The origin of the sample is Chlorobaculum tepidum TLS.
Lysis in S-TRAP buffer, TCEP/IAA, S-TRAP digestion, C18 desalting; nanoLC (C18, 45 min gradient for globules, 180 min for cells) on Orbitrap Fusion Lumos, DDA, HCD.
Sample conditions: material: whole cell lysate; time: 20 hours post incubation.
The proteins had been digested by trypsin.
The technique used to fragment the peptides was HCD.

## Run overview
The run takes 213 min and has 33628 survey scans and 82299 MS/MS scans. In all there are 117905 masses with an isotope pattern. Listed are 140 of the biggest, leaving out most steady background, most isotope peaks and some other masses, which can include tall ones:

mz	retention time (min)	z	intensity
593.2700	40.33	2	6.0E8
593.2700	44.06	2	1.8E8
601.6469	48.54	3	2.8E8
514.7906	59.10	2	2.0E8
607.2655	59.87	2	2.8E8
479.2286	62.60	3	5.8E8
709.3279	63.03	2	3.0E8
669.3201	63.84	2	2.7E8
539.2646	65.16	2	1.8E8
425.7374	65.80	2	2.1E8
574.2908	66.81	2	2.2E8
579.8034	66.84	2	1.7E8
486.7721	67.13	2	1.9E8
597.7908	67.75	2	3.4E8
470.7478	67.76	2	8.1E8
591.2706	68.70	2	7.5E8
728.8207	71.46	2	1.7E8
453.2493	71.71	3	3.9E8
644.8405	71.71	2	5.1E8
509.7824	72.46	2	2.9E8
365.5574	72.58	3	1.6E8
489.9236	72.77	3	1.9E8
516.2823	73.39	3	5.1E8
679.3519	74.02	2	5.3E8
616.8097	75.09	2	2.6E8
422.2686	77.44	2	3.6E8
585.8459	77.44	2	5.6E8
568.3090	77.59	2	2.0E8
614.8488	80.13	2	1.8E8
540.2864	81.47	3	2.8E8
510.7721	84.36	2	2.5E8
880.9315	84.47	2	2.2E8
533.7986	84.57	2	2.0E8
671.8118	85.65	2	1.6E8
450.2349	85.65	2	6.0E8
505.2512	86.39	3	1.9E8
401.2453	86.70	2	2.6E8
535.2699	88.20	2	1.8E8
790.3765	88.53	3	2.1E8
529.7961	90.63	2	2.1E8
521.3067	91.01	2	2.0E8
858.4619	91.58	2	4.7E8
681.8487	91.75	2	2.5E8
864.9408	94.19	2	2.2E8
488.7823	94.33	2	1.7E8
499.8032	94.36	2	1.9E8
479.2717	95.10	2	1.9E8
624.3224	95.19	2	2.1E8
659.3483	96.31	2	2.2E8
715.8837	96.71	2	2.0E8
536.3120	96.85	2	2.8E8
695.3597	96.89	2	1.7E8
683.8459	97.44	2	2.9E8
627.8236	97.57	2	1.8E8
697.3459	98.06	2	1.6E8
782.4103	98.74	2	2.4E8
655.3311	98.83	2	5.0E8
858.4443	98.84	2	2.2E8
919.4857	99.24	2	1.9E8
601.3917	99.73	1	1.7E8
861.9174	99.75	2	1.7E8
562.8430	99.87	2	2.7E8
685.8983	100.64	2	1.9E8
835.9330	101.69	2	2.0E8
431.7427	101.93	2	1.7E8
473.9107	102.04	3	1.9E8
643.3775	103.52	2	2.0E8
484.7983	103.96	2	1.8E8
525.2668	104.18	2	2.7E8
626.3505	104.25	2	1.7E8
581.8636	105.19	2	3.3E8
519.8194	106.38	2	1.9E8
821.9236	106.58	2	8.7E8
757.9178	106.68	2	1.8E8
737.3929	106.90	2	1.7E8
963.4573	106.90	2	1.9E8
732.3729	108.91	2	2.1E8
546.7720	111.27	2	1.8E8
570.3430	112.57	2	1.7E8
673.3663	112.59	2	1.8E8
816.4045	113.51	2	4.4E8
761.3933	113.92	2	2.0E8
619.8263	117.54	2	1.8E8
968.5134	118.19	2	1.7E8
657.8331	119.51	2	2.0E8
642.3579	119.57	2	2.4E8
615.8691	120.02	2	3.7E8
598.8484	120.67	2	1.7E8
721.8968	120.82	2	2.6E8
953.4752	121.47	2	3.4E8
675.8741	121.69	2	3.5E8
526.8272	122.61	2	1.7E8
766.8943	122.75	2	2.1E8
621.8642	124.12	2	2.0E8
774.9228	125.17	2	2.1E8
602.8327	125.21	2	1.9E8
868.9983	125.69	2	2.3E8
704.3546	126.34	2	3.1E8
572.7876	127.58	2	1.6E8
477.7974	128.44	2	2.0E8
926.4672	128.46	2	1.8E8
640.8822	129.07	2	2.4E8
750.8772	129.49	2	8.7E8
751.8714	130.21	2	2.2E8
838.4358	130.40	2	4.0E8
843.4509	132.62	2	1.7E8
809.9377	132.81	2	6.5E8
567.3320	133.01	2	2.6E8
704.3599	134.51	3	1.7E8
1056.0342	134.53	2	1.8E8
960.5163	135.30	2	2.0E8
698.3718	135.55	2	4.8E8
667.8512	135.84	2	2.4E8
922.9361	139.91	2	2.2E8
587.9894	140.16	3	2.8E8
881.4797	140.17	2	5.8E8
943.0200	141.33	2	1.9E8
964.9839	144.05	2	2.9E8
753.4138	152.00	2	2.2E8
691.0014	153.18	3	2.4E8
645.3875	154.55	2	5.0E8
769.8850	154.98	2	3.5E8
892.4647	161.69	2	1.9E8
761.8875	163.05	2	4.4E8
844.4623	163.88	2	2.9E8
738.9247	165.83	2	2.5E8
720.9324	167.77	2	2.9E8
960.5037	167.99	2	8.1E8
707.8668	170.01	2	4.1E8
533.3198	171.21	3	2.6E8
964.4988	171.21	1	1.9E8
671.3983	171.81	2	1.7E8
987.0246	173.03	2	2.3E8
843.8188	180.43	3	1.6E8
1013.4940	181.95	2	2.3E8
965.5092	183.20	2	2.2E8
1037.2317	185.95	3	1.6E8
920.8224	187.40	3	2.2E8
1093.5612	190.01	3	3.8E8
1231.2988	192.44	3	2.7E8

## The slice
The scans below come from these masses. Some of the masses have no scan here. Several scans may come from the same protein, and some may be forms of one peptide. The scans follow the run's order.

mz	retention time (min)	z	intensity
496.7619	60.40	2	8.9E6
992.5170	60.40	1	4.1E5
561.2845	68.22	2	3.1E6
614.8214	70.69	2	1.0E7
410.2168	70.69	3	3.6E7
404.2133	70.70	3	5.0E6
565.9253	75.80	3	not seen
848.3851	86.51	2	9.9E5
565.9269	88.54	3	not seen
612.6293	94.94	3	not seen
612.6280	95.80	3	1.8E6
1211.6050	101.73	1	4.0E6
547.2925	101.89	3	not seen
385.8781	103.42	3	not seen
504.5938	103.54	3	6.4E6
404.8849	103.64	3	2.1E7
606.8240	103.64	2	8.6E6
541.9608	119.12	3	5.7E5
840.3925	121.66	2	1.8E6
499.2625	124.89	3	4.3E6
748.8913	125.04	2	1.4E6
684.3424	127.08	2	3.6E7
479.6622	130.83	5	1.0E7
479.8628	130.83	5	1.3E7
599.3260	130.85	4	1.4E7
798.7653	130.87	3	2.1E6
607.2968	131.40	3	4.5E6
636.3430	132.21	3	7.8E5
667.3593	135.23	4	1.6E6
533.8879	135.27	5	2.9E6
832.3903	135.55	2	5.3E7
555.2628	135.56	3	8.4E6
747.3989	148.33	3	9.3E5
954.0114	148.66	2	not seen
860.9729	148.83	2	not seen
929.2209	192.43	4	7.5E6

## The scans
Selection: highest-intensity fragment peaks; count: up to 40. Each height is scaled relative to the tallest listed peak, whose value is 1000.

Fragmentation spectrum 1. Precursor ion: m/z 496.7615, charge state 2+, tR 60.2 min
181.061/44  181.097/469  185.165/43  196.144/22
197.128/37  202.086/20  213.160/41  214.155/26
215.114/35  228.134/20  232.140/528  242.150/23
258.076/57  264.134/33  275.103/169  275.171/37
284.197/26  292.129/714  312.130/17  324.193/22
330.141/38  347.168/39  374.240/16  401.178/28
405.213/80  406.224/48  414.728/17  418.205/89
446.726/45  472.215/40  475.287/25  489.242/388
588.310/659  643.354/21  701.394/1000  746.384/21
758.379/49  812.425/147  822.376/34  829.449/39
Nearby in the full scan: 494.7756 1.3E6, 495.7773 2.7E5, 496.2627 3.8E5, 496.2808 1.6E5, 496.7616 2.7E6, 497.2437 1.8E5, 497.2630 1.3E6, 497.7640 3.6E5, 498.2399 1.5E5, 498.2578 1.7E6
Fragment annotation: 232.140 (y2 +GR), 347.168 (y3 +D), 418.205 (y4 +A), 489.242 (y5 +A), 588.310 (y6 +V), 701.394 (y7 +I), 829.449 (y8 +Q), 292.129 (b2 +YQ), 405.213 (b3 +I), 215.114 (y2-NH3), 330.141 (y3-NH3), 401.178 (y4-NH3), 472.215 (y5-NH3), 812.425 (y8-NH3), 406.224 (y8-H2O(2+)), 275.103 (b2-NH3), 264.134 (a2), 185.165 (int. IV-CO), 213.160 (int. IV), 214.155 (int. QI-CO), 242.150 (int. QI), 284.197 (int. IVA)
Top hit: YQIVAADGR (99%)

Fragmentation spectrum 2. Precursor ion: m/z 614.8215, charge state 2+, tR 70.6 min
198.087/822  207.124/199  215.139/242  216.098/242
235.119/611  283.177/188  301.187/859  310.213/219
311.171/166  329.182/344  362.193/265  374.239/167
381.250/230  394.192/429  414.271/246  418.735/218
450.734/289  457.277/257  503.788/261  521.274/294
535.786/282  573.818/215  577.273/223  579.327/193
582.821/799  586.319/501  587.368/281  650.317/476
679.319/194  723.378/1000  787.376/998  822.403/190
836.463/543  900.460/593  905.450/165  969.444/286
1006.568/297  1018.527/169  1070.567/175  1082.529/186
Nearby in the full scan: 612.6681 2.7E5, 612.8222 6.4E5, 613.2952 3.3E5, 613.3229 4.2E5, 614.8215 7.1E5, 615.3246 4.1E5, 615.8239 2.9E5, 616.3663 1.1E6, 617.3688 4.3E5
Fragment annotation: 374.239 (y3 +NLK), 521.274 (y4 +M[+15.9949]), 650.317 (y5 +E), 787.376 (y6 +H), 394.192 (y6(2+)), 900.460 (y7 +L), 450.734 (y7(2+)), 1070.567 (y9 +GL), 535.786 (y9(2+)), 216.098 (b3 +GTG), 329.182 (b4 +L), 579.327 (b6 +LH), 969.444 (b9 +EM[+15.9949]N), 1082.529 (b10 +L), 457.277 (y4-CH4SO), 586.319 (y5-CH4SO), 723.378 (y6-CH4SO), 362.193 (y6-CH4SO(2+)), 836.463 (y7-CH4SO), 418.735 (y7-CH4SO(2+)), 1006.568 (y9-CH4SO), 503.788 (y9-CH4SO(2+)), 198.087 (b3-H2O), 311.171 (b4-H2O), 905.450 (b9-CH4SO), 1018.527 (b10-CH4SO), 301.187 (a4), 582.821 (precursor-CH4SO(2+))
Top hit: GTGLLHEM[+15.9949]NLK (99%)

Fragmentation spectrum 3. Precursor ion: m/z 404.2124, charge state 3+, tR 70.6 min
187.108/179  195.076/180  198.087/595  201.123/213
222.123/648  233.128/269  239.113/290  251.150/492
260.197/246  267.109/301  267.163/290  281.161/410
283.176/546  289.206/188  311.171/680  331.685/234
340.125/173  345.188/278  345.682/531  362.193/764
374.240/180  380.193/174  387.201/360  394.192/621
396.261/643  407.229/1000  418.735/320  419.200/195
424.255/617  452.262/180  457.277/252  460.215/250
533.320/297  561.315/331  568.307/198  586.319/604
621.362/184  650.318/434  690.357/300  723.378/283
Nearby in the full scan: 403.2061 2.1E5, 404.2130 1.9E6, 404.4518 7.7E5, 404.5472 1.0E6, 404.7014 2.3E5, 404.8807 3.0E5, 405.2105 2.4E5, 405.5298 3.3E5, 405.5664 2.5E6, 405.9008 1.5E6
Relative to scan 2, this peptide measures about 18.01 Da lighter. The peaks in common include scan 2's y3, y5 and y6(2+). Moved by the same mass: scan 2's b3 to 198.087, b4 to 311.171, b6 to 561.315.
Fragment annotation: 260.197 (y2 +LK), 374.240 (y3 +N), 650.318 (y5 +EM[+15.9949]), 394.192 (y6(2+) +H), 198.087 (b3 +GT[-18.0106]G), 311.171 (b4 +L), 424.255 (b5 +L), 561.315 (b6 +H), 281.161 (b6(2+)), 690.357 (b7 +E), 345.682 (b7(2+)), 419.200 (b8(2+) +M[+15.9949]), 457.277 (y4-CH4SO), 586.319 (y5-CH4SO), 723.378 (y6-CH4SO), 362.193 (y6-CH4SO(2+)), 283.176 (a4), 396.261 (a5), 533.320 (a6), 380.193 (int. LHE)
Top hit: GT[-18.0106]GLLHEM[+15.9949]NLK (80%)

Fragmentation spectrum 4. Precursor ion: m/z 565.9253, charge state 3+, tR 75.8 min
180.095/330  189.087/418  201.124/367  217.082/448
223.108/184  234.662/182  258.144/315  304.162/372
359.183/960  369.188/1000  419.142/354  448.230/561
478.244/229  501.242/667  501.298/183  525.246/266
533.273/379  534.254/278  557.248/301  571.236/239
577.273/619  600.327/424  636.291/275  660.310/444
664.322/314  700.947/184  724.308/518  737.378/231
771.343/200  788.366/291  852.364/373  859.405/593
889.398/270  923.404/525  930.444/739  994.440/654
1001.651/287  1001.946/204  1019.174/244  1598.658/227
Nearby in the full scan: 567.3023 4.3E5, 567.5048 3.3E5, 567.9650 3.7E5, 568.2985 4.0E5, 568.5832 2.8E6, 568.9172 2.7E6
Fragment annotation: 448.230 (y3 +AW[+15.9949]R), 577.273 (y4 +E), 724.308 (y5 +M[+15.9949]), 852.364 (y6 +Q), 923.404 (y7 +A), 994.440 (y8 +A), 258.144 (b3 +GLS), 359.183 (y2-H2O), 660.310 (y5-CH4SO), 788.366 (y6-CH4SO), 859.405 (y7-CH4SO), 930.444 (y8-CH4SO), 571.236 (b6-H2O), 419.142 (int. SESD)
Top hit: GLSESDIAAQM[+15.9949]EAW[+15.9949]R (70%)

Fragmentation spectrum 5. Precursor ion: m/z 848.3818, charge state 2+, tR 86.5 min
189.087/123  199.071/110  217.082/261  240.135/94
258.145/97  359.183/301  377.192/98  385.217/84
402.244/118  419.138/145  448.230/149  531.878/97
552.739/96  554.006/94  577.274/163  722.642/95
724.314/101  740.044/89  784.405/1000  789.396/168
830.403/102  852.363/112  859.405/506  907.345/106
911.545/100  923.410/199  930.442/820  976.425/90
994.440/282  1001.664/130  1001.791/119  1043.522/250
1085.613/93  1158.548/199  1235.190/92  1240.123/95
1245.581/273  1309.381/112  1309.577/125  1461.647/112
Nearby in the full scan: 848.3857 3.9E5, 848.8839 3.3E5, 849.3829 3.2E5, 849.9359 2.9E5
Fragment annotation: 377.192 (y2 +W[+15.9949]R), 448.230 (y3 +A), 577.274 (y4 +E), 724.314 (y5 +M[+15.9949]), 852.363 (y6 +Q), 923.410 (y7 +A), 994.440 (y8 +A), 1309.577 (y11 +SDI), 258.145 (b3 +GLS), 359.183 (y2-H2O), 859.405 (y7-CH4SO), 930.442 (y8-CH4SO), 976.425 (y8-H2O), 1043.522 (y9-CH4SO), 1158.548 (y10-CH4SO), 1245.581 (y11-CH4SO), 240.135 (b3-H2O), 419.138 (int. SESD)
Top hit: GLSESDIAAQM[+15.9949]EAW[+15.9949]R (75%)

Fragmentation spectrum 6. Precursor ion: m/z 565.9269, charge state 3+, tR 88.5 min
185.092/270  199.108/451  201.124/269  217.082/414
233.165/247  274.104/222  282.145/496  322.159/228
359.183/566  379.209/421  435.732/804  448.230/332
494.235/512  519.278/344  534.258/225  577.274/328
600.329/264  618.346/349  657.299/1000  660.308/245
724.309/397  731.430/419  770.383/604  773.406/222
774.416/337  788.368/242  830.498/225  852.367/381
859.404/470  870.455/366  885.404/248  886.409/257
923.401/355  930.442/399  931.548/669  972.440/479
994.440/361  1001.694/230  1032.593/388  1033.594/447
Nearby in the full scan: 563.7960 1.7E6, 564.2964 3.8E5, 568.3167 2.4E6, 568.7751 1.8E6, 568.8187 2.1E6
Fragment annotation: 448.230 (y3 +AW[+15.9949]R), 577.274 (y4 +E), 724.309 (y5 +M[+15.9949]), 852.367 (y6 +Q), 923.401 (y7 +A), 994.440 (y8 +A), 359.183 (y2-H2O), 660.308 (y5-CH4SO), 788.368 (y6-CH4SO), 859.404 (y7-CH4SO), 930.442 (y8-CH4SO)
Top hit: GLSESDIAAQM[+15.9949]EAW[+15.9949]R (40%)

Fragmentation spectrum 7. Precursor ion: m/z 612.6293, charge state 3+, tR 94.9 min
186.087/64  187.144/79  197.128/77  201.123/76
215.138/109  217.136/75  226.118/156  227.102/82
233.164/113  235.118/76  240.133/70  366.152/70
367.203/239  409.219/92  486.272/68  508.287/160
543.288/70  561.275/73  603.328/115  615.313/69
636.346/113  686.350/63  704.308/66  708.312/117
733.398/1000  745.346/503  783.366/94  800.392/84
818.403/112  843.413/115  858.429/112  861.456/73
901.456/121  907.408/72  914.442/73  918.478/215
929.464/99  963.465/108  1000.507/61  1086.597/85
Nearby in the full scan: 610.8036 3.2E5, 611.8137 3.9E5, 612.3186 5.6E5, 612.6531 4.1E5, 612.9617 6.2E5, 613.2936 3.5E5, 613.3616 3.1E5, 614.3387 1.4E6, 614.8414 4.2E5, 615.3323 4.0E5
Fragment annotation: 561.275 (y4), 708.312 (y5 +M[+15.9949]), 907.408 (y7 +AQ), 543.288 (b5), 745.346 (b7 +SD), 858.429 (b8 +I), 929.464 (b9 +A), 1000.507 (b10 +A), 843.413 (y7-CH4SO), 914.442 (y8-CH4SO)
Top hit: RGLSESDIAAQM[+15.9949]EAWR (90%)
Apparently also in the isolation window: EFKVEANVGQPQVAYR [z=3] - 409.219 (y3), 508.287 (y4), 636.346 (y5), 733.398 (y6), 818.403 (b7), 861.456 (y7), 918.478 (y8)

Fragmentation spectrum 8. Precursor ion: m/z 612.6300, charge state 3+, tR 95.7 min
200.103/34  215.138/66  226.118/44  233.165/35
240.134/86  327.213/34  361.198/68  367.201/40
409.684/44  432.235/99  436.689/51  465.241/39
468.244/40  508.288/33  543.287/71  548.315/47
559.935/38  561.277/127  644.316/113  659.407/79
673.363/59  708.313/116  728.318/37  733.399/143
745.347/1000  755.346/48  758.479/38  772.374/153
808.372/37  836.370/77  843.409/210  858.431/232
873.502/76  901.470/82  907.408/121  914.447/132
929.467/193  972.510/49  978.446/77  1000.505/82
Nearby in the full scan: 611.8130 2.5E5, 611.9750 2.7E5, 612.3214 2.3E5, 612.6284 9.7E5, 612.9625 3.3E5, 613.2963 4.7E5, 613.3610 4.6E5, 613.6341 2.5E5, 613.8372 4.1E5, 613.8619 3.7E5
The same precursor as scan 7. Shared peaks include scan 7's b5, b7, b8, b9, b10, y4, y5 and y7.
Fragment annotation: 361.198 (y2 +WR), 432.235 (y3 +A), 561.277 (y4 +E), 708.313 (y5 +M[+15.9949]), 836.370 (y6 +Q), 907.408 (y7 +A), 978.446 (y8 +A), 327.213 (b3 +RGL), 543.287 (b5 +SE), 745.347 (b7 +SD), 858.431 (b8 +I), 929.467 (b9 +A), 465.241 (b9(2+)), 1000.505 (b10 +A), 644.316 (y5-CH4SO), 772.374 (y6-CH4SO), 409.684 (y6-H2O(2+)), 843.409 (y7-CH4SO), 914.447 (y8-CH4SO), 728.318 (b7-NH3), 901.470 (a9), 972.510 (a10), 200.103 (int. AQ)
Top hit: RGLSESDIAAQM[+15.9949]EAWR (99%)

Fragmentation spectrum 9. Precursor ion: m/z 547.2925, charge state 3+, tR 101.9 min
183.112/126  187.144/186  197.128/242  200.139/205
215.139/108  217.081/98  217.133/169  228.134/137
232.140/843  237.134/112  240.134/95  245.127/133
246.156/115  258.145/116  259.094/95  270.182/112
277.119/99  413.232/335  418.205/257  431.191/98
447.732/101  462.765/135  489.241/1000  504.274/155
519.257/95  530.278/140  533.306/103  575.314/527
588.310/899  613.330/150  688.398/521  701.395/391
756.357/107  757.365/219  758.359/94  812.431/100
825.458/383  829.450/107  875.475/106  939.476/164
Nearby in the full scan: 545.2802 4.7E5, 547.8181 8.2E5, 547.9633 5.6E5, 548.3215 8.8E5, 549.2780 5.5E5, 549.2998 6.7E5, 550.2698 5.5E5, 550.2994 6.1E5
Compared with scan 1, this peptide measures about 647.35 Da heavier. The peaks in common include scan 1's y2, y4, y5, y6, y7 and y8. Moved by the same mass: scan 1's b2 to 939.476 (b7 here).
Fragment annotation: 232.140 (y2 +GR), 418.205 (y4 +AD), 489.241 (y5 +A), 245.127 (y5(2+)), 588.310 (y6 +V), 701.395 (y7 +I), 829.450 (y8 +Q), 939.476 (b7), 812.431 (y8-NH3), 875.475 (b7-CH4SO)
Top hit: KKM[+15.9949]PFYQIVAADGR (90%)

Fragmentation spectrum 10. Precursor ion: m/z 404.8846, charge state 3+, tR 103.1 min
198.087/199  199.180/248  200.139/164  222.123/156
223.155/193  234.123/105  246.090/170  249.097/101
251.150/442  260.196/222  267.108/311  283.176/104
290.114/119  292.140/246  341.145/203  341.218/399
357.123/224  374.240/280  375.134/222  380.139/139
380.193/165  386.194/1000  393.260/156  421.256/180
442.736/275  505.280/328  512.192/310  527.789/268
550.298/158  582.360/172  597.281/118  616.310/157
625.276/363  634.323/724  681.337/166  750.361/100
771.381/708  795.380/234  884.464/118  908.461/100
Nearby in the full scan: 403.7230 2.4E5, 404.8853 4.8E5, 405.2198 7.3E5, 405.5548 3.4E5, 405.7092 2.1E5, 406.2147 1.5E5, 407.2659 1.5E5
Against scan 2, this peptide measures about 16.00 Da lighter. The peaks in common include that scan's y3. Shifted by that mass, divided by the ion's charge: scan 2's y4 to 505.280, y5 to 634.323, y6 to 771.381, y6(2+) to 386.194, y7 to 884.464.
Fragment annotation: 260.196 (y2 +LK), 374.240 (y3 +N), 505.280 (y4 +M), 634.323 (y5 +E), 771.381 (y6 +H), 386.194 (y6(2+)), 884.464 (y7 +L), 442.736 (y7(2+)), 527.789 (y9(2+) +GL), 616.310 (y5-H2O), 198.087 (b3-H2O), 223.155 (int. LH-CO), 246.090 (int. MN), 249.097 (int. HE-H2O), 251.150 (int. LH), 267.108 (int. HE), 357.123 (int. EMN-H2O), 375.134 (int. EMN), 380.193 (int. LHE), 421.256 (int. GLLH), 512.192 (int. HEMN)
Top hit: GTGLLHEMNLK (99%)

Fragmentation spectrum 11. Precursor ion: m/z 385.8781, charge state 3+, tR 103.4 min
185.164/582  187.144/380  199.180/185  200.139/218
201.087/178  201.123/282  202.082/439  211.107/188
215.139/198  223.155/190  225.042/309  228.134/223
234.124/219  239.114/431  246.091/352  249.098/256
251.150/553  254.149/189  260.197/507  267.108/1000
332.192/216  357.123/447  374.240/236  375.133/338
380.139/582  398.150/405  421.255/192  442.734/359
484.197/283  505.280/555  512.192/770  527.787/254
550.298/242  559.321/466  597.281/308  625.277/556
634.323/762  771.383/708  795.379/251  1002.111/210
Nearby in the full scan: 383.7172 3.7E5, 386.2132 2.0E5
Compared with scan 10, the neutral mass is about 57.02 Da lighter. Recurring here: that scan's y2, y3, y4, y5, y6, y7(2+) and y9(2+).
Fragment annotation: 260.197 (y2 +LK), 374.240 (y3 +N), 505.280 (y4 +M), 634.323 (y5 +E), 771.383 (y6 +H), 442.734 (y7(2+) +L), 527.787 (y9(2+) +GL), 254.149 (b3-H2O), 357.123 (int. EMN-H2O), 375.133 (int. EMN), 380.139 (int. HEM-H2O), 398.150 (int. HEM), 421.255 (int. GLLH), 512.192 (int. HEMN)
Top hit: TGLLHEMNLK (99%)

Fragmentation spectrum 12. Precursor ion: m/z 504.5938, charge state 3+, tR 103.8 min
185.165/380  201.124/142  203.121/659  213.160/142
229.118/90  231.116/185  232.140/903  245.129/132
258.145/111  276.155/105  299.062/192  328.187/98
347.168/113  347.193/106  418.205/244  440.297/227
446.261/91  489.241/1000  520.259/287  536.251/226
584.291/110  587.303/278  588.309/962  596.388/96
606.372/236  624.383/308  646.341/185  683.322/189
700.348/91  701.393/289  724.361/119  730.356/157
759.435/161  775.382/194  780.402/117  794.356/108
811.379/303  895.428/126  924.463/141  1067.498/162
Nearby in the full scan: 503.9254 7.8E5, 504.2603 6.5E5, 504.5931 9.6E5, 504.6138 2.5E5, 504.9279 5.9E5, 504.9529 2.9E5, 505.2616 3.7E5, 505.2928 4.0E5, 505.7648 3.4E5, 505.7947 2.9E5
Relative to scan 9, the neutral mass is about 128.10 Da lighter. Shared peaks include scan 9's y2, y4, y5, y6 and y7. Moved by the same mass: scan 9's b7 to 811.379 (b6 here).
Fragment annotation: 232.140 (y2 +GR), 347.168 (y3 +D), 418.205 (y4 +A), 489.241 (y5 +A), 588.309 (y6 +V), 701.393 (y7 +I), 520.259 (b4), 683.322 (b5 +Y), 811.379 (b6 +Q), 924.463 (b7 +I), 794.356 (b6-NH3), 185.165 (int. IV-CO), 213.160 (int. IV), 245.129 (int. PF), 536.251 (int. PFYQ)
Top hit: KM[+15.9949]PFYQIVAADGR (99%)

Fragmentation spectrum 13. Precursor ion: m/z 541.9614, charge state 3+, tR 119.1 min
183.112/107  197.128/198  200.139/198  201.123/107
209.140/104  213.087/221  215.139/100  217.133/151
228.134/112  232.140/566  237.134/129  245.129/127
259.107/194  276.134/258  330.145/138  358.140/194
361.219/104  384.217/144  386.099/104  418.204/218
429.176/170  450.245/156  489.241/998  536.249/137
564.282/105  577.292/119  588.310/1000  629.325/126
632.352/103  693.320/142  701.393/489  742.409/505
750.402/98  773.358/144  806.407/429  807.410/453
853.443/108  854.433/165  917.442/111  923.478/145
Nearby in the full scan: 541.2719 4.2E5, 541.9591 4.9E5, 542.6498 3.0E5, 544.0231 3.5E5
Relative to scan 9, this peptide measures about 15.99 Da lighter. The peaks in common include that scan's y2, y4, y5, y6 and y7. Moved by the same mass: that scan's b7 to 923.478.
Fragment annotation: 232.140 (y2 +GR), 418.204 (y4 +AD), 489.241 (y5 +A), 588.310 (y6 +V), 701.393 (y7 +I), 632.352 (b5), 923.478 (b7 +YQ), 217.133 (int. PF-CO), 245.129 (int. PF), 536.249 (int. PFYQ)
Top hit: KKMPFYQIVAADGR (90%)

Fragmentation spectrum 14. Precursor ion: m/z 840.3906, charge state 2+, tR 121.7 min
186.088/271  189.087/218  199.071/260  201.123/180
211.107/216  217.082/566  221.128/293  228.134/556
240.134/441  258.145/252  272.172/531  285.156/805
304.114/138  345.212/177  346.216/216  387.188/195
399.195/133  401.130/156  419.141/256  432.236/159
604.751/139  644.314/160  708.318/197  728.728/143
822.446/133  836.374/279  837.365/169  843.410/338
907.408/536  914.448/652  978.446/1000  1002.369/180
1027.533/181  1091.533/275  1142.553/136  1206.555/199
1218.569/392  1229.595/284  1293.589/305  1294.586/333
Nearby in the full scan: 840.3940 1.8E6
Relative to scan 7, the neutral mass is about 156.10 Da lighter. Shared peaks include scan 7's y5 and y7. Shifted by that mass: that scan's b5 to 387.188 (b4 here).
Fragment annotation: 432.236 (y3 +AWR), 708.318 (y5 +M[+15.9949]E), 836.374 (y6 +Q), 907.408 (y7 +A), 978.446 (y8 +A), 1091.533 (y9 +I), 1206.555 (y10 +D), 1293.589 (y11 +S), 258.145 (b3 +GLS), 387.188 (b4 +E), 644.314 (y5-CH4SO), 843.410 (y7-CH4SO), 914.448 (y8-CH4SO), 1027.533 (y9-CH4SO), 1142.553 (y10-CH4SO), 1229.595 (y11-CH4SO), 240.134 (b3-H2O), 304.114 (int. SES), 419.141 (int. SESD), 1294.586 (y11 M+1)
Top hit: GLSESDIAAQM[+15.9949]EAWR (99%)

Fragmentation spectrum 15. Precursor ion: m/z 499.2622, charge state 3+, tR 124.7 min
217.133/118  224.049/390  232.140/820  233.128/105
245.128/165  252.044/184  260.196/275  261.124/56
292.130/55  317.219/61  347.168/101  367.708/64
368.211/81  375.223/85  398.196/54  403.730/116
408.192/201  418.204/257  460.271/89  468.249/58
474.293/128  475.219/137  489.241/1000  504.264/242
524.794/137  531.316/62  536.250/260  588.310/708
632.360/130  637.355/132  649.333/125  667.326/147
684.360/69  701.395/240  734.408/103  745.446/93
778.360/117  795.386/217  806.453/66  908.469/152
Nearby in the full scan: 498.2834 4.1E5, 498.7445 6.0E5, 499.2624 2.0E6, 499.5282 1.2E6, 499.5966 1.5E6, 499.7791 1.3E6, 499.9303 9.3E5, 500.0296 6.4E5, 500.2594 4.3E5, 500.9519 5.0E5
Compared with scan 12, this peptide measures about 15.99 Da lighter. Shared peaks include that scan's y2, y3, y4, y5, y6 and y7. Shifted by that mass: that scan's b4 to 504.264, b5 to 667.326, b6 to 795.386, b7 to 908.469.
Fragment annotation: 232.140 (y2 +GR), 347.168 (y3 +D), 418.204 (y4 +A), 489.241 (y5 +A), 588.310 (y6 +V), 701.395 (y7 +I), 504.264 (b4), 667.326 (b5 +Y), 795.386 (b6 +Q), 398.196 (b6(2+)), 908.469 (b7 +I), 778.360 (b6-NH3), 217.133 (int. PF-CO), 245.128 (int. PF), 292.130 (int. YQ), 408.192 (int. PFY), 536.250 (int. PFYQ), 649.333 (int. PFYQI)
Top hit: KMPFYQIVAADGR (99%)

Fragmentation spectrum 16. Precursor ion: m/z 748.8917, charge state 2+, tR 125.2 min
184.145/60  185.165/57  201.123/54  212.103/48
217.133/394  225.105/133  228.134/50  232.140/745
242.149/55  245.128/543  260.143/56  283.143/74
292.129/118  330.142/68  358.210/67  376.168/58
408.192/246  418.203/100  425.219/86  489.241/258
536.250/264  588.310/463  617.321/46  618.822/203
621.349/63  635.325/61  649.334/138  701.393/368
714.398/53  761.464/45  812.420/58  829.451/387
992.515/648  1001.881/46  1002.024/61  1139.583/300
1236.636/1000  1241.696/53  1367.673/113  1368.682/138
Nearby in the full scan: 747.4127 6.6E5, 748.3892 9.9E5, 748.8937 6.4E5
Fragment annotation: 232.140 (y2 +GR), 418.203 (y4 +AD), 489.241 (y5 +A), 588.310 (y6 +V), 701.393 (y7 +I), 829.451 (y8 +Q), 992.515 (y9 +Y), 1139.583 (y10 +F), 1236.636 (y11 +P), 618.822 (y11(2+)), 1367.673 (y12 +M), 260.143 (b2 +KM), 330.142 (y3-NH3), 812.420 (y8-NH3), 217.133 (int. PF-CO), 242.149 (int. QI), 245.128 (int. PF), 292.129 (int. YQ), 376.168 (int. MPF), 408.192 (int. PFY), 536.250 (int. PFYQ), 649.334 (int. PFYQI), 1368.682 (y12 M+1)
Top hit: KMPFYQIVAADGR via the M+1 peak (99%)

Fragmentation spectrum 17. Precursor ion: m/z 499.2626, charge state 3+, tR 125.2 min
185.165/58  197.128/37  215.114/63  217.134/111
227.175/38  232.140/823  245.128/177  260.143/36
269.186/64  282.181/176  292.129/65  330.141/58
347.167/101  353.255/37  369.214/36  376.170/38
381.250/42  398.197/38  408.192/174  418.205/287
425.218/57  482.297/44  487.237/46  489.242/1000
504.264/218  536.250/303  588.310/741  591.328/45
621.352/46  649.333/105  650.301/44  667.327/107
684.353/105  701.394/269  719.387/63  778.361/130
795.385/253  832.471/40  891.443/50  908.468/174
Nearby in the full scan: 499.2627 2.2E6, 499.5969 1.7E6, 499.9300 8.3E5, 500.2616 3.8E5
Same precursor as scan 15. Recurring here: scan 15's b6(2+), b7, y2, y3, y4, y5, y6 and y7.
Fragment annotation: 232.140 (y2 +GR), 347.167 (y3 +D), 418.205 (y4 +A), 489.242 (y5 +A), 588.310 (y6 +V), 701.394 (y7 +I), 260.143 (b2 +KM), 504.264 (b4 +PF), 667.327 (b5 +Y), 795.385 (b6 +Q), 398.197 (b6(2+)), 908.468 (b7 +I), 215.114 (y2-NH3), 330.141 (y3-NH3), 487.237 (b4-NH3), 650.301 (b5-NH3), 778.361 (b6-NH3), 891.443 (b7-NH3), 217.134 (int. PF-CO), 245.128 (int. PF), 292.129 (int. YQ), 376.170 (int. MPF), 408.192 (int. PFY), 536.250 (int. PFYQ), 649.333 (int. PFYQI)
Top hit: KMPFYQIVAADGR (99%)

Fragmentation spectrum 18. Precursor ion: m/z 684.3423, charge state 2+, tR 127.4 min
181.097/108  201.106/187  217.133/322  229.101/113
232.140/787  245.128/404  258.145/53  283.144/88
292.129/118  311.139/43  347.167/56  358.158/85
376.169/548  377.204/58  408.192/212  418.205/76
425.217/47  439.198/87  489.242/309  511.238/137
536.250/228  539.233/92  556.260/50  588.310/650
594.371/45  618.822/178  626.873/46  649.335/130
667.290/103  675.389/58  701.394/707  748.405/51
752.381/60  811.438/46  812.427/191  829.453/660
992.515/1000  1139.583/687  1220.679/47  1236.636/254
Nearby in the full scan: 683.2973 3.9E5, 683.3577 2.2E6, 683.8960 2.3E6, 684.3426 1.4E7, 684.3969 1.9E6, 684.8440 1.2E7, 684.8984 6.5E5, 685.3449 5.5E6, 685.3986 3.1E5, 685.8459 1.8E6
Against scan 15, the neutral mass is about 128.09 Da lighter. Shared peaks include scan 15's y2, y3, y4, y5, y6 and y7. Moved by the same mass: scan 15's b4 to 376.169 (b3 here), b5 to 539.233 (b4 here), b6 to 667.290 (b5 here).
Fragment annotation: 232.140 (y2 +GR), 347.167 (y3 +D), 418.205 (y4 +A), 489.242 (y5 +A), 588.310 (y6 +V), 701.394 (y7 +I), 829.453 (y8 +Q), 992.515 (y9 +Y), 1139.583 (y10 +F), 1236.636 (y11 +P), 618.822 (y11(2+)), 229.101 (b2 +MP), 376.169 (b3 +F), 539.233 (b4 +Y), 667.290 (b5 +Q), 811.438 (y8-H2O), 812.427 (y8-NH3), 358.158 (b3-H2O), 201.106 (a2), 511.238 (a4), 217.133 (int. PF-CO), 245.128 (int. PF), 283.144 (int. FY-CO), 292.129 (int. YQ), 311.139 (int. FY), 408.192 (int. PFY), 439.198 (int. FYQ), 536.250 (int. PFYQ), 649.335 (int. PFYQI), 748.405 (int. PFYQIV)
Top hit: MPFYQIVAADGR (99%)

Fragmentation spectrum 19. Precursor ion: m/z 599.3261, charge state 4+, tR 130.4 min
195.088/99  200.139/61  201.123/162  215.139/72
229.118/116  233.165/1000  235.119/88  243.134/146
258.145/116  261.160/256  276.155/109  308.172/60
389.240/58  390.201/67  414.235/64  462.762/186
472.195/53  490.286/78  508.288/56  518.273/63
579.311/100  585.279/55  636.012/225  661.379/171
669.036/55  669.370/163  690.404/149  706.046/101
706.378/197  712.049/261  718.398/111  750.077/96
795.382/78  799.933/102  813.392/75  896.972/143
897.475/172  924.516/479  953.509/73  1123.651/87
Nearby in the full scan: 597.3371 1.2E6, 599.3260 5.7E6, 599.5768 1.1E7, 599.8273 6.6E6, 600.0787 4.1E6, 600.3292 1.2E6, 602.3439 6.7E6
Fragment annotation: 276.155 (y2 +EK), 389.240 (y3 +I), 490.286 (y4 +T), 690.404 (y6 +TV), 414.235 (y7(2+) +H), 924.516 (y8 +P), 462.762 (y8(2+)), 1123.651 (y10 +AK), 661.379 (y12(2+) +PT), 718.398 (y13(2+) +N), 799.933 (y14(2+) +Y), 579.311 (y15(3+) +H), 896.972 (y16(2+) +G), 953.509 (y17(2+) +L), 636.012 (y17(3+)), 669.036 (y18(3+) +V), 712.049 (y19(3+) +E), 261.160 (b2 +FL), 390.201 (b3 +E), 258.145 (y2-H2O), 233.165 (a2), 195.088 (int. GH), 200.139 (int. AK), 201.123 (int. TV), 215.139 (int. TI), 229.118 (int. EV), 235.119 (int. PH), 243.134 (int. LE), 308.172 (int. LGH), 472.195 (int. GHYN), 897.475 (y16(2+) M+1)
Top hit: FLEVLGHYNPTAKPHTVTIEK (99%)

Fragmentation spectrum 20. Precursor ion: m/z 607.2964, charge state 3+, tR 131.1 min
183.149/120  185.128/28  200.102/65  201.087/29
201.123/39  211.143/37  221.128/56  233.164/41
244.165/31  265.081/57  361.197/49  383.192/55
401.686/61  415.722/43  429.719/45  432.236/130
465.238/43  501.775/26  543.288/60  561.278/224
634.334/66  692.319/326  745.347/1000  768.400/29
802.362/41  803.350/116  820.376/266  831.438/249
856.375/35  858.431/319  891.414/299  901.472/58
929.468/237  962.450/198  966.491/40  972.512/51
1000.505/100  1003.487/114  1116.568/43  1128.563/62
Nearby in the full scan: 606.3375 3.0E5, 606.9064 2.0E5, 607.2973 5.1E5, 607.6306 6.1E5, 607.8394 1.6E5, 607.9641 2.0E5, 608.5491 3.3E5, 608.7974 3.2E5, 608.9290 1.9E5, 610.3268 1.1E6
Relative to scan 7, this peptide measures about 16.00 Da lighter. The peaks in common include scan 7's b5, b7, b8, b9, b10 and y4. Moved by the same mass: that scan's y5 to 692.319, y7 to 891.414.
Fragment annotation: 361.197 (y2 +WR), 432.236 (y3 +A), 561.278 (y4 +E), 692.319 (y5 +M), 820.376 (y6 +Q), 891.414 (y7 +A), 962.450 (y8 +A), 543.288 (b5), 745.347 (b7 +SD), 858.431 (b8 +I), 429.719 (b8(2+)), 929.468 (b9 +A), 465.238 (b9(2+)), 1000.505 (b10 +A), 1128.563 (b11 +Q), 802.362 (y6-H2O), 803.350 (y6-NH3), 401.686 (y6-H2O(2+)), 901.472 (a9), 972.512 (a10), 185.128 (int. IA), 200.102 (int. AQ), 201.087 (int. EA), 201.123 (int. LS)
Top hit: RGLSESDIAAQMEAWR (99%)

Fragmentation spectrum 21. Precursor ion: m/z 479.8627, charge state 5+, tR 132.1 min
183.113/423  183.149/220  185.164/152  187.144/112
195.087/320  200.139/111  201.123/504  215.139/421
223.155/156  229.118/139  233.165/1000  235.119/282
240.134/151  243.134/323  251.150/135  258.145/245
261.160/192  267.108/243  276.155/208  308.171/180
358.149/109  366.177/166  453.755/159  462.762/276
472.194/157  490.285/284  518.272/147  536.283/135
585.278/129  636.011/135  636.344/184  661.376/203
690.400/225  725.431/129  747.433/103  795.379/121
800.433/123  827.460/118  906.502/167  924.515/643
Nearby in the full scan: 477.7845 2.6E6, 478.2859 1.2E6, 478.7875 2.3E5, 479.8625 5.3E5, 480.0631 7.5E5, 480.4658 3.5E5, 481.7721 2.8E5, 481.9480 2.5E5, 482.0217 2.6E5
Fragment annotation: 276.155 (y2 +EK), 490.285 (y4 +TI), 690.400 (y6 +TV), 827.460 (y7 +H), 924.515 (y8 +P), 462.762 (y8(2+)), 661.376 (y12(2+)), 636.011 (y17(3+)), 261.160 (b2 +FL), 258.145 (y2-H2O), 906.502 (y8-H2O), 453.755 (y8-H2O(2+)), 233.165 (a2), 183.113 (int. TV-H2O), 187.144 (int. TI-CO), 195.087 (int. GH), 200.139 (int. AK), 201.123 (int. TV), 215.139 (int. TI), 229.118 (int. EV), 235.119 (int. PH), 243.134 (int. LE), 308.171 (int. LGH), 358.149 (int. GHY), 472.194 (int. GHYN), 536.283 (int. PHTVT), 636.344 (y17(3+) M+1)
Top hit: FLEVLGHYNPTAKPHTVTIEK via the M+1 peak (90%)

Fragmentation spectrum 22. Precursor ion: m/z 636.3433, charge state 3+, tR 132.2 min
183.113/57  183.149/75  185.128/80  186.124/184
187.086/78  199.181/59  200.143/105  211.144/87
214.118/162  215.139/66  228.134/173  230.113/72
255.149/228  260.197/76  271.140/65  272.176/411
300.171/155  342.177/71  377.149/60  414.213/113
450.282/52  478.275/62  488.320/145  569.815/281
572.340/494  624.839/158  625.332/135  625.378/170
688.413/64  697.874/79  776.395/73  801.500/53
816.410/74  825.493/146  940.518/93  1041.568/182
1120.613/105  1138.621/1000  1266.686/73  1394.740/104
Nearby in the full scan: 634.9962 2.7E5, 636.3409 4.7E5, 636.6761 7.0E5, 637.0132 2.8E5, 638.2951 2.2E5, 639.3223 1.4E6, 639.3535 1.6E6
Fragment annotation: 488.320 (y4), 625.378 (y5 +H), 825.493 (y7 +TV), 940.518 (y8 +D), 1041.568 (y9 +T), 1138.621 (y10 +P), 569.815 (y10(2+)), 1266.686 (y11 +Q), 1394.740 (y13 +GA), 697.874 (y13(2+)), 300.171 (b2 +WL), 414.213 (b3 +N), 1120.613 (y10-H2O), 624.839 (y11-H2O(2+)), 625.332 (y11-NH3(2+)), 272.176 (a2), 186.124 (int. NV-CO), 214.118 (int. NV), 228.134 (int. LN), 271.140 (int. NVG), 342.177 (int. NVGA)
Top hit: WLNVGAQPTDTVHSLIR (99%)

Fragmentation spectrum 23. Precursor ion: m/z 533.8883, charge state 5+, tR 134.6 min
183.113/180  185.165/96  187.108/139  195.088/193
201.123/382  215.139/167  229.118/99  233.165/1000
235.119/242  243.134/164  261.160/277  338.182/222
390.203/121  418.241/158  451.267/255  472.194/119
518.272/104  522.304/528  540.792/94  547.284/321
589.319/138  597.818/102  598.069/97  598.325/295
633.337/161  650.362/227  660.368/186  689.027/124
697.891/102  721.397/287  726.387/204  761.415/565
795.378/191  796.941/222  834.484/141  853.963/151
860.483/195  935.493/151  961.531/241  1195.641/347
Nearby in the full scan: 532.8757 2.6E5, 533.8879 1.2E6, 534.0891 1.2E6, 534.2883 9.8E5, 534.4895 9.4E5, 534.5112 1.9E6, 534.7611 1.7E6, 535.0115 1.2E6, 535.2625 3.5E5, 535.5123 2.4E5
Compared with scan 19, this peptide measures about 271.13 Da heavier. Shared peaks include scan 19's b2 and b3. Shifted by that mass: that scan's y2 to 547.284 (y4 here), y3 to 660.368 (y5 here), y4 to 761.415 (y6 here), y6 to 961.531 (y8 here), y8 to 1195.641 (y10 here).
Fragment annotation: 418.241 (y3 +KDR), 547.284 (y4 +E), 660.368 (y5 +I), 761.415 (y6 +T), 860.483 (y7 +V), 961.531 (y8 +T), 1195.641 (y10 +PH), 598.325 (y10(2+)), 697.891 (y12(2+) +AK), 796.941 (y14(2+) +PT), 853.963 (y15(2+) +N), 935.493 (y16(2+) +Y), 726.387 (y19(3+) +LGH), 261.160 (b2 +FL), 390.203 (b3 +E), 540.792 (y9-H2O(2+)), 589.319 (y10-H2O(2+)), 233.165 (a2), 183.113 (int. TV-H2O), 195.088 (int. GH), 201.123 (int. TV), 215.139 (int. TI), 229.118 (int. EV), 235.119 (int. PH), 243.134 (int. LE), 338.182 (int. HTV), 472.194 (int. GHYN)
Top hit: FLEVLGHYNPTAKPHTVTIEKDR (99%)

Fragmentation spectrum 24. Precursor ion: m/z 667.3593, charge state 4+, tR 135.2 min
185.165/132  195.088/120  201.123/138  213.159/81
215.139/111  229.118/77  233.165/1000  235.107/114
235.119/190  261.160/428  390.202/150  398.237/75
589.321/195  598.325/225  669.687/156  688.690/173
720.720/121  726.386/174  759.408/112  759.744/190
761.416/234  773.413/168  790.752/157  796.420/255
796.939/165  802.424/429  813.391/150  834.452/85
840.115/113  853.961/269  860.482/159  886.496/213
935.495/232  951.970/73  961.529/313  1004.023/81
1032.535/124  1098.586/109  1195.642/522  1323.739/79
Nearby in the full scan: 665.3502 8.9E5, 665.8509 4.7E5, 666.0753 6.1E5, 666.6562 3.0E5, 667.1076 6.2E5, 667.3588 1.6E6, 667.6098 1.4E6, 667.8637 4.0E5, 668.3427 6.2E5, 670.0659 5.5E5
Fragment annotation: 761.416 (y6), 860.482 (y7 +V), 961.529 (y8 +T), 1098.586 (y9 +H), 1195.642 (y10 +P), 598.325 (y10(2+)), 1323.739 (y11 +K), 796.939 (y14(2+) +PTA), 853.961 (y15(2+) +N), 935.495 (y16(2+) +Y), 1004.023 (y17(2+) +H), 669.687 (y17(3+)), 1032.535 (y18(2+) +G), 688.690 (y18(3+)), 726.386 (y19(3+) +L), 759.408 (y20(3+) +V), 802.424 (y21(3+) +E), 840.115 (y22(3+) +L), 261.160 (b2 +FL), 390.202 (b3 +E), 589.321 (y10-H2O(2+)), 233.165 (a2), 185.165 (int. VL-CO), 195.088 (int. GH), 201.123 (int. TV), 213.159 (int. VL), 215.139 (int. TI), 229.118 (int. EV), 235.119 (int. PH), 398.237 (int. PTAK), 759.744 (y20(3+) M+1)
Top hit: FLEVLGHYNPTAKPHTVTIEKDR via the M+1 peak (99%)

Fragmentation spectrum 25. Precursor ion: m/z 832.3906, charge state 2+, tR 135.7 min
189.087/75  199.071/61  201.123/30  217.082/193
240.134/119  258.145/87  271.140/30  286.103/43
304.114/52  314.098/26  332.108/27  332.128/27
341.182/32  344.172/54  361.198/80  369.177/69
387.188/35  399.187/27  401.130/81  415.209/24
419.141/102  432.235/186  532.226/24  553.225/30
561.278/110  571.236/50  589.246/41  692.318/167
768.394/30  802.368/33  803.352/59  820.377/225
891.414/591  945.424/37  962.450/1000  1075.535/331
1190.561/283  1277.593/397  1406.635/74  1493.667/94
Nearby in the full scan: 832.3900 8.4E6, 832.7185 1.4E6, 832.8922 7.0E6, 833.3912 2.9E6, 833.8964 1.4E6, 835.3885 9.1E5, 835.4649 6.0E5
Against scan 14, this peptide measures about 16.00 Da lighter. Shared peaks include that scan's b3, b4 and y3. Moved by the same mass: scan 14's y5 to 692.318, y6 to 820.377, y7 to 891.414, y8 to 962.450, y9 to 1075.535.
Fragment annotation: 361.198 (y2 +WR), 432.235 (y3 +A), 561.278 (y4 +E), 692.318 (y5 +M), 820.377 (y6 +Q), 891.414 (y7 +A), 962.450 (y8 +A), 1075.535 (y9 +I), 1190.561 (y10 +D), 1277.593 (y11 +S), 1406.635 (y12 +E), 1493.667 (y13 +S), 258.145 (b3 +GLS), 387.188 (b4 +E), 589.246 (b6 +SD), 344.172 (y2-NH3), 415.209 (y3-NH3), 802.368 (y6-H2O), 803.352 (y6-NH3), 945.424 (y8-NH3), 240.134 (b3-H2O), 369.177 (b4-H2O), 571.236 (b6-H2O), 189.087 (int. SE-CO), 199.071 (int. SE-H2O), 201.123 (int. LS), 217.082 (int. SE), 271.140 (int. AAQ), 286.103 (int. SES-H2O), 304.114 (int. SES), 314.098 (int. ESD-H2O), 332.108 (int. ESD), 332.128 (int. MEA), 419.141 (int. SESD)
Top hit: GLSESDIAAQMEAWR (99%)

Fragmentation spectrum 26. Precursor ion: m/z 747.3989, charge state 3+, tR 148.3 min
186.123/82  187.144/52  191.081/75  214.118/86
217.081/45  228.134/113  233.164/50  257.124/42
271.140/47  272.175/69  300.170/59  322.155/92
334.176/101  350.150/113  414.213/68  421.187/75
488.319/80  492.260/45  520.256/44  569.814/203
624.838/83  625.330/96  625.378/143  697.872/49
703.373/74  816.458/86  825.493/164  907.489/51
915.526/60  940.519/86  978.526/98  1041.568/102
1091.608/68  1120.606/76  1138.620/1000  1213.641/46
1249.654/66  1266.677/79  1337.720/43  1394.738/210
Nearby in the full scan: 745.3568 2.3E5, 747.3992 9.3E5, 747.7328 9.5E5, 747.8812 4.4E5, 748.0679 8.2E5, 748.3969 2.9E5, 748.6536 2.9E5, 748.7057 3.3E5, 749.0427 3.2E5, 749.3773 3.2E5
Relative to scan 22, the neutral mass is about 333.17 Da heavier. Recurring here: that scan's y7, y8, y9, y10, y10(2+), y11, y13 and y13(2+).
Fragment annotation: 488.319 (y4), 625.378 (y5 +H), 825.493 (y7 +TV), 940.519 (y8 +D), 1041.568 (y9 +T), 1138.620 (y10 +P), 569.814 (y10(2+)), 1266.677 (y11 +Q), 1337.720 (y12 +A), 1394.738 (y13 +G), 697.872 (y13(2+)), 334.176 (b3 +VAY), 520.256 (b4 +W), 1120.606 (y10-H2O), 1249.654 (y11-NH3), 624.838 (y11-H2O(2+)), 625.330 (y11-NH3(2+)), 492.260 (a4), 186.123 (int. NV-CO), 214.118 (int. NV), 217.081 (int. TD), 228.134 (int. LN), 257.124 (int. GAQ), 271.140 (int. NVG), 272.175 (int. WL-CO), 300.170 (int. WL), 322.155 (int. YW-CO), 350.150 (int. YW), 414.213 (int. WLN), 421.187 (int. AYW)
Top hit: VAYWLNVGAQPTDTVHSLIR (99%)
Apparently also in the isolation window: TIEQLKDGTLNIVIATDVAAR [z=3] - 703.373 (y7), 816.458 (y8), 915.526 (y9), 1213.641 (b11)

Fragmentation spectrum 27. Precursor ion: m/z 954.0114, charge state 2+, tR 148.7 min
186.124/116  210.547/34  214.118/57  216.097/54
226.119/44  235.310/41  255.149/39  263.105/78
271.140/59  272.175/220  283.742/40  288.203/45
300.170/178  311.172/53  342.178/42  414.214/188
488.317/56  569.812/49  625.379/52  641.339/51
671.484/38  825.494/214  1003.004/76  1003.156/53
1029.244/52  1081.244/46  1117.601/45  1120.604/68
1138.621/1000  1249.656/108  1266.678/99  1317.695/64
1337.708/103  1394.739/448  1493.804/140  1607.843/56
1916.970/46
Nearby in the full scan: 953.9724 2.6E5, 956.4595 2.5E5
Same neutral mass as scan 22, in a different charge state, but 16 min later. Shared peaks include that scan's b3, y4, y5, y7, y10, y10(2+), y11 and y13.
Fragment annotation: 288.203 (y2 +IR), 488.317 (y4 +SL), 625.379 (y5 +H), 825.494 (y7 +TV), 1138.621 (y10 +PTD), 569.812 (y10(2+)), 1266.678 (y11 +Q), 1337.708 (y12 +A), 1394.739 (y13 +G), 1493.804 (y14 +V), 1607.843 (y15 +N), 300.170 (b2 +WL), 414.214 (b3 +N), 641.339 (b6 +VGA), 1120.604 (y10-H2O), 1249.656 (y11-NH3), 272.175 (a2), 186.124 (int. NV-CO), 214.118 (int. NV), 226.119 (int. QP), 271.140 (int. NVG), 342.178 (int. NVGA)
Top hit: WLNVGAQPTDTVHSLIR (99%)

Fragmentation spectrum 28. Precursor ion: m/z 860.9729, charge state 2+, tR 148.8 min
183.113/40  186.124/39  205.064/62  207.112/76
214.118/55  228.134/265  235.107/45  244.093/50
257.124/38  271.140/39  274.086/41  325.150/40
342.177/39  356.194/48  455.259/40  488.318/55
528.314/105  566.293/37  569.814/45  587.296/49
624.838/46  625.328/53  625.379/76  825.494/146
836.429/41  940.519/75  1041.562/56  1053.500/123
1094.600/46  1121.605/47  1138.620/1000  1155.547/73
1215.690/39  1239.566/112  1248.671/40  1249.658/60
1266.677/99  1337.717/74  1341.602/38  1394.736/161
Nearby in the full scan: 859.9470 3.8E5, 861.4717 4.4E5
Relative to scan 22, this peptide measures about 186.08 Da lighter. Recurring here: scan 22's y5, y7, y8, y9, y10, y10(2+), y11 and y13. Shifted by that mass: scan 22's b3 to 228.134 (b2 here).
Fragment annotation: 488.318 (y4), 625.379 (y5 +H), 825.494 (y7 +TV), 940.519 (y8 +D), 1041.562 (y9 +T), 1138.620 (y10 +P), 569.814 (y10(2+)), 1266.677 (y11 +Q), 1337.717 (y12 +A), 1394.736 (y13 +G), 228.134 (b2 +LN), 455.259 (b5 +VGA), 1248.671 (y11-H2O), 1249.658 (y11-NH3), 624.838 (y11-H2O(2+)), 625.328 (y11-NH3(2+)), 566.293 (b6-NH3), 186.124 (int. NV-CO), 214.118 (int. NV), 257.124 (int. GAQ), 271.140 (int. NVG), 342.177 (int. NVGA), 356.194 (int. VGAQ)
Top hit: LNVGAQPTDTVHSLIR (99%)

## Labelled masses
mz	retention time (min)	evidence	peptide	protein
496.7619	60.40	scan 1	YQIVAADGR	rpsP
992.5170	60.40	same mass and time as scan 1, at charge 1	YQIVAADGR	rpsP
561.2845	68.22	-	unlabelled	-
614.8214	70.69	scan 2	GTGLLHEM[+15.9949]NLK	rpsP
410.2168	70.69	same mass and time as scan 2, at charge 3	GTGLLHEM[+15.9949]NLK	rpsP
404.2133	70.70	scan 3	GT[-18.0106]GLLHEM[+15.9949]NLK (uncertain)	rpsP, if the peptide is right
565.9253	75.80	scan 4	GLSESDIAAQM[+15.9949]EAW[+15.9949]R (uncertain)	rpsP, if the peptide is right
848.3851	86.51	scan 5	GLSESDIAAQM[+15.9949]EAW[+15.9949]R (uncertain)	rpsP, if the peptide is right
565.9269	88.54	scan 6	GLSESDIAAQM[+15.9949]EAW[+15.9949]R (only a guess)	rpsP, if the peptide is right
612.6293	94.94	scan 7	RGLSESDIAAQM[+15.9949]EAWR	rpsP
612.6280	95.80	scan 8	RGLSESDIAAQM[+15.9949]EAWR	rpsP
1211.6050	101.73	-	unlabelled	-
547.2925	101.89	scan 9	KKM[+15.9949]PFYQIVAADGR	rpsP
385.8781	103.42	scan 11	TGLLHEMNLK	rpsP
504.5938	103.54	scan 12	KM[+15.9949]PFYQIVAADGR	rpsP
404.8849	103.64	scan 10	GTGLLHEMNLK	rpsP
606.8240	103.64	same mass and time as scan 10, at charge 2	GTGLLHEMNLK	rpsP
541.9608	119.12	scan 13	KKMPFYQIVAADGR	rpsP
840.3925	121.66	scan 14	GLSESDIAAQM[+15.9949]EAWR	rpsP
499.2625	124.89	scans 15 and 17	KMPFYQIVAADGR	rpsP
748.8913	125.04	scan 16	KMPFYQIVAADGR via the M+1 peak	rpsP
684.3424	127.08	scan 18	MPFYQIVAADGR	rpsP
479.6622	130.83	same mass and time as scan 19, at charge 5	FLEVLGHYNPTAKPHTVTIEK	rpsP
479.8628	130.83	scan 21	FLEVLGHYNPTAKPHTVTIEK via the M+1 peak	rpsP
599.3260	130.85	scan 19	FLEVLGHYNPTAKPHTVTIEK	rpsP
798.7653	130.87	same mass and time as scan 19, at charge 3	FLEVLGHYNPTAKPHTVTIEK	rpsP
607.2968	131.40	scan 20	RGLSESDIAAQMEAWR	rpsP
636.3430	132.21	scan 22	WLNVGAQPTDTVHSLIR	rpsP
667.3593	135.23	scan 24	FLEVLGHYNPTAKPHTVTIEKDR via the M+1 peak	rpsP
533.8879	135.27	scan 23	FLEVLGHYNPTAKPHTVTIEKDR	rpsP
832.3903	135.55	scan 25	GLSESDIAAQMEAWR	rpsP
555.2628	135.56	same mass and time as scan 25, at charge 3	GLSESDIAAQMEAWR	rpsP
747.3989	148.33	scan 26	VAYWLNVGAQPTDTVHSLIR	rpsP
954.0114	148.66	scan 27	WLNVGAQPTDTVHSLIR	rpsP
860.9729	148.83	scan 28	LNVGAQPTDTVHSLIR	rpsP
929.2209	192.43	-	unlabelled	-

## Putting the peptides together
- Scans 1, 2, 7, 8, 9, 10, 11, 12, 13, 14, 15, 16, 17, 18, 19, 20, 21, 22, 23, 24, 25, 26, 27 and 28: 13 peptides of Small ribosomal subunit protein bS16 (rpsP, Q8KD88). These scans cover residues 12-25, 32-85 and 87-102 of its 134 residues. Scans 3, 4, 5 and 6 may belong here too.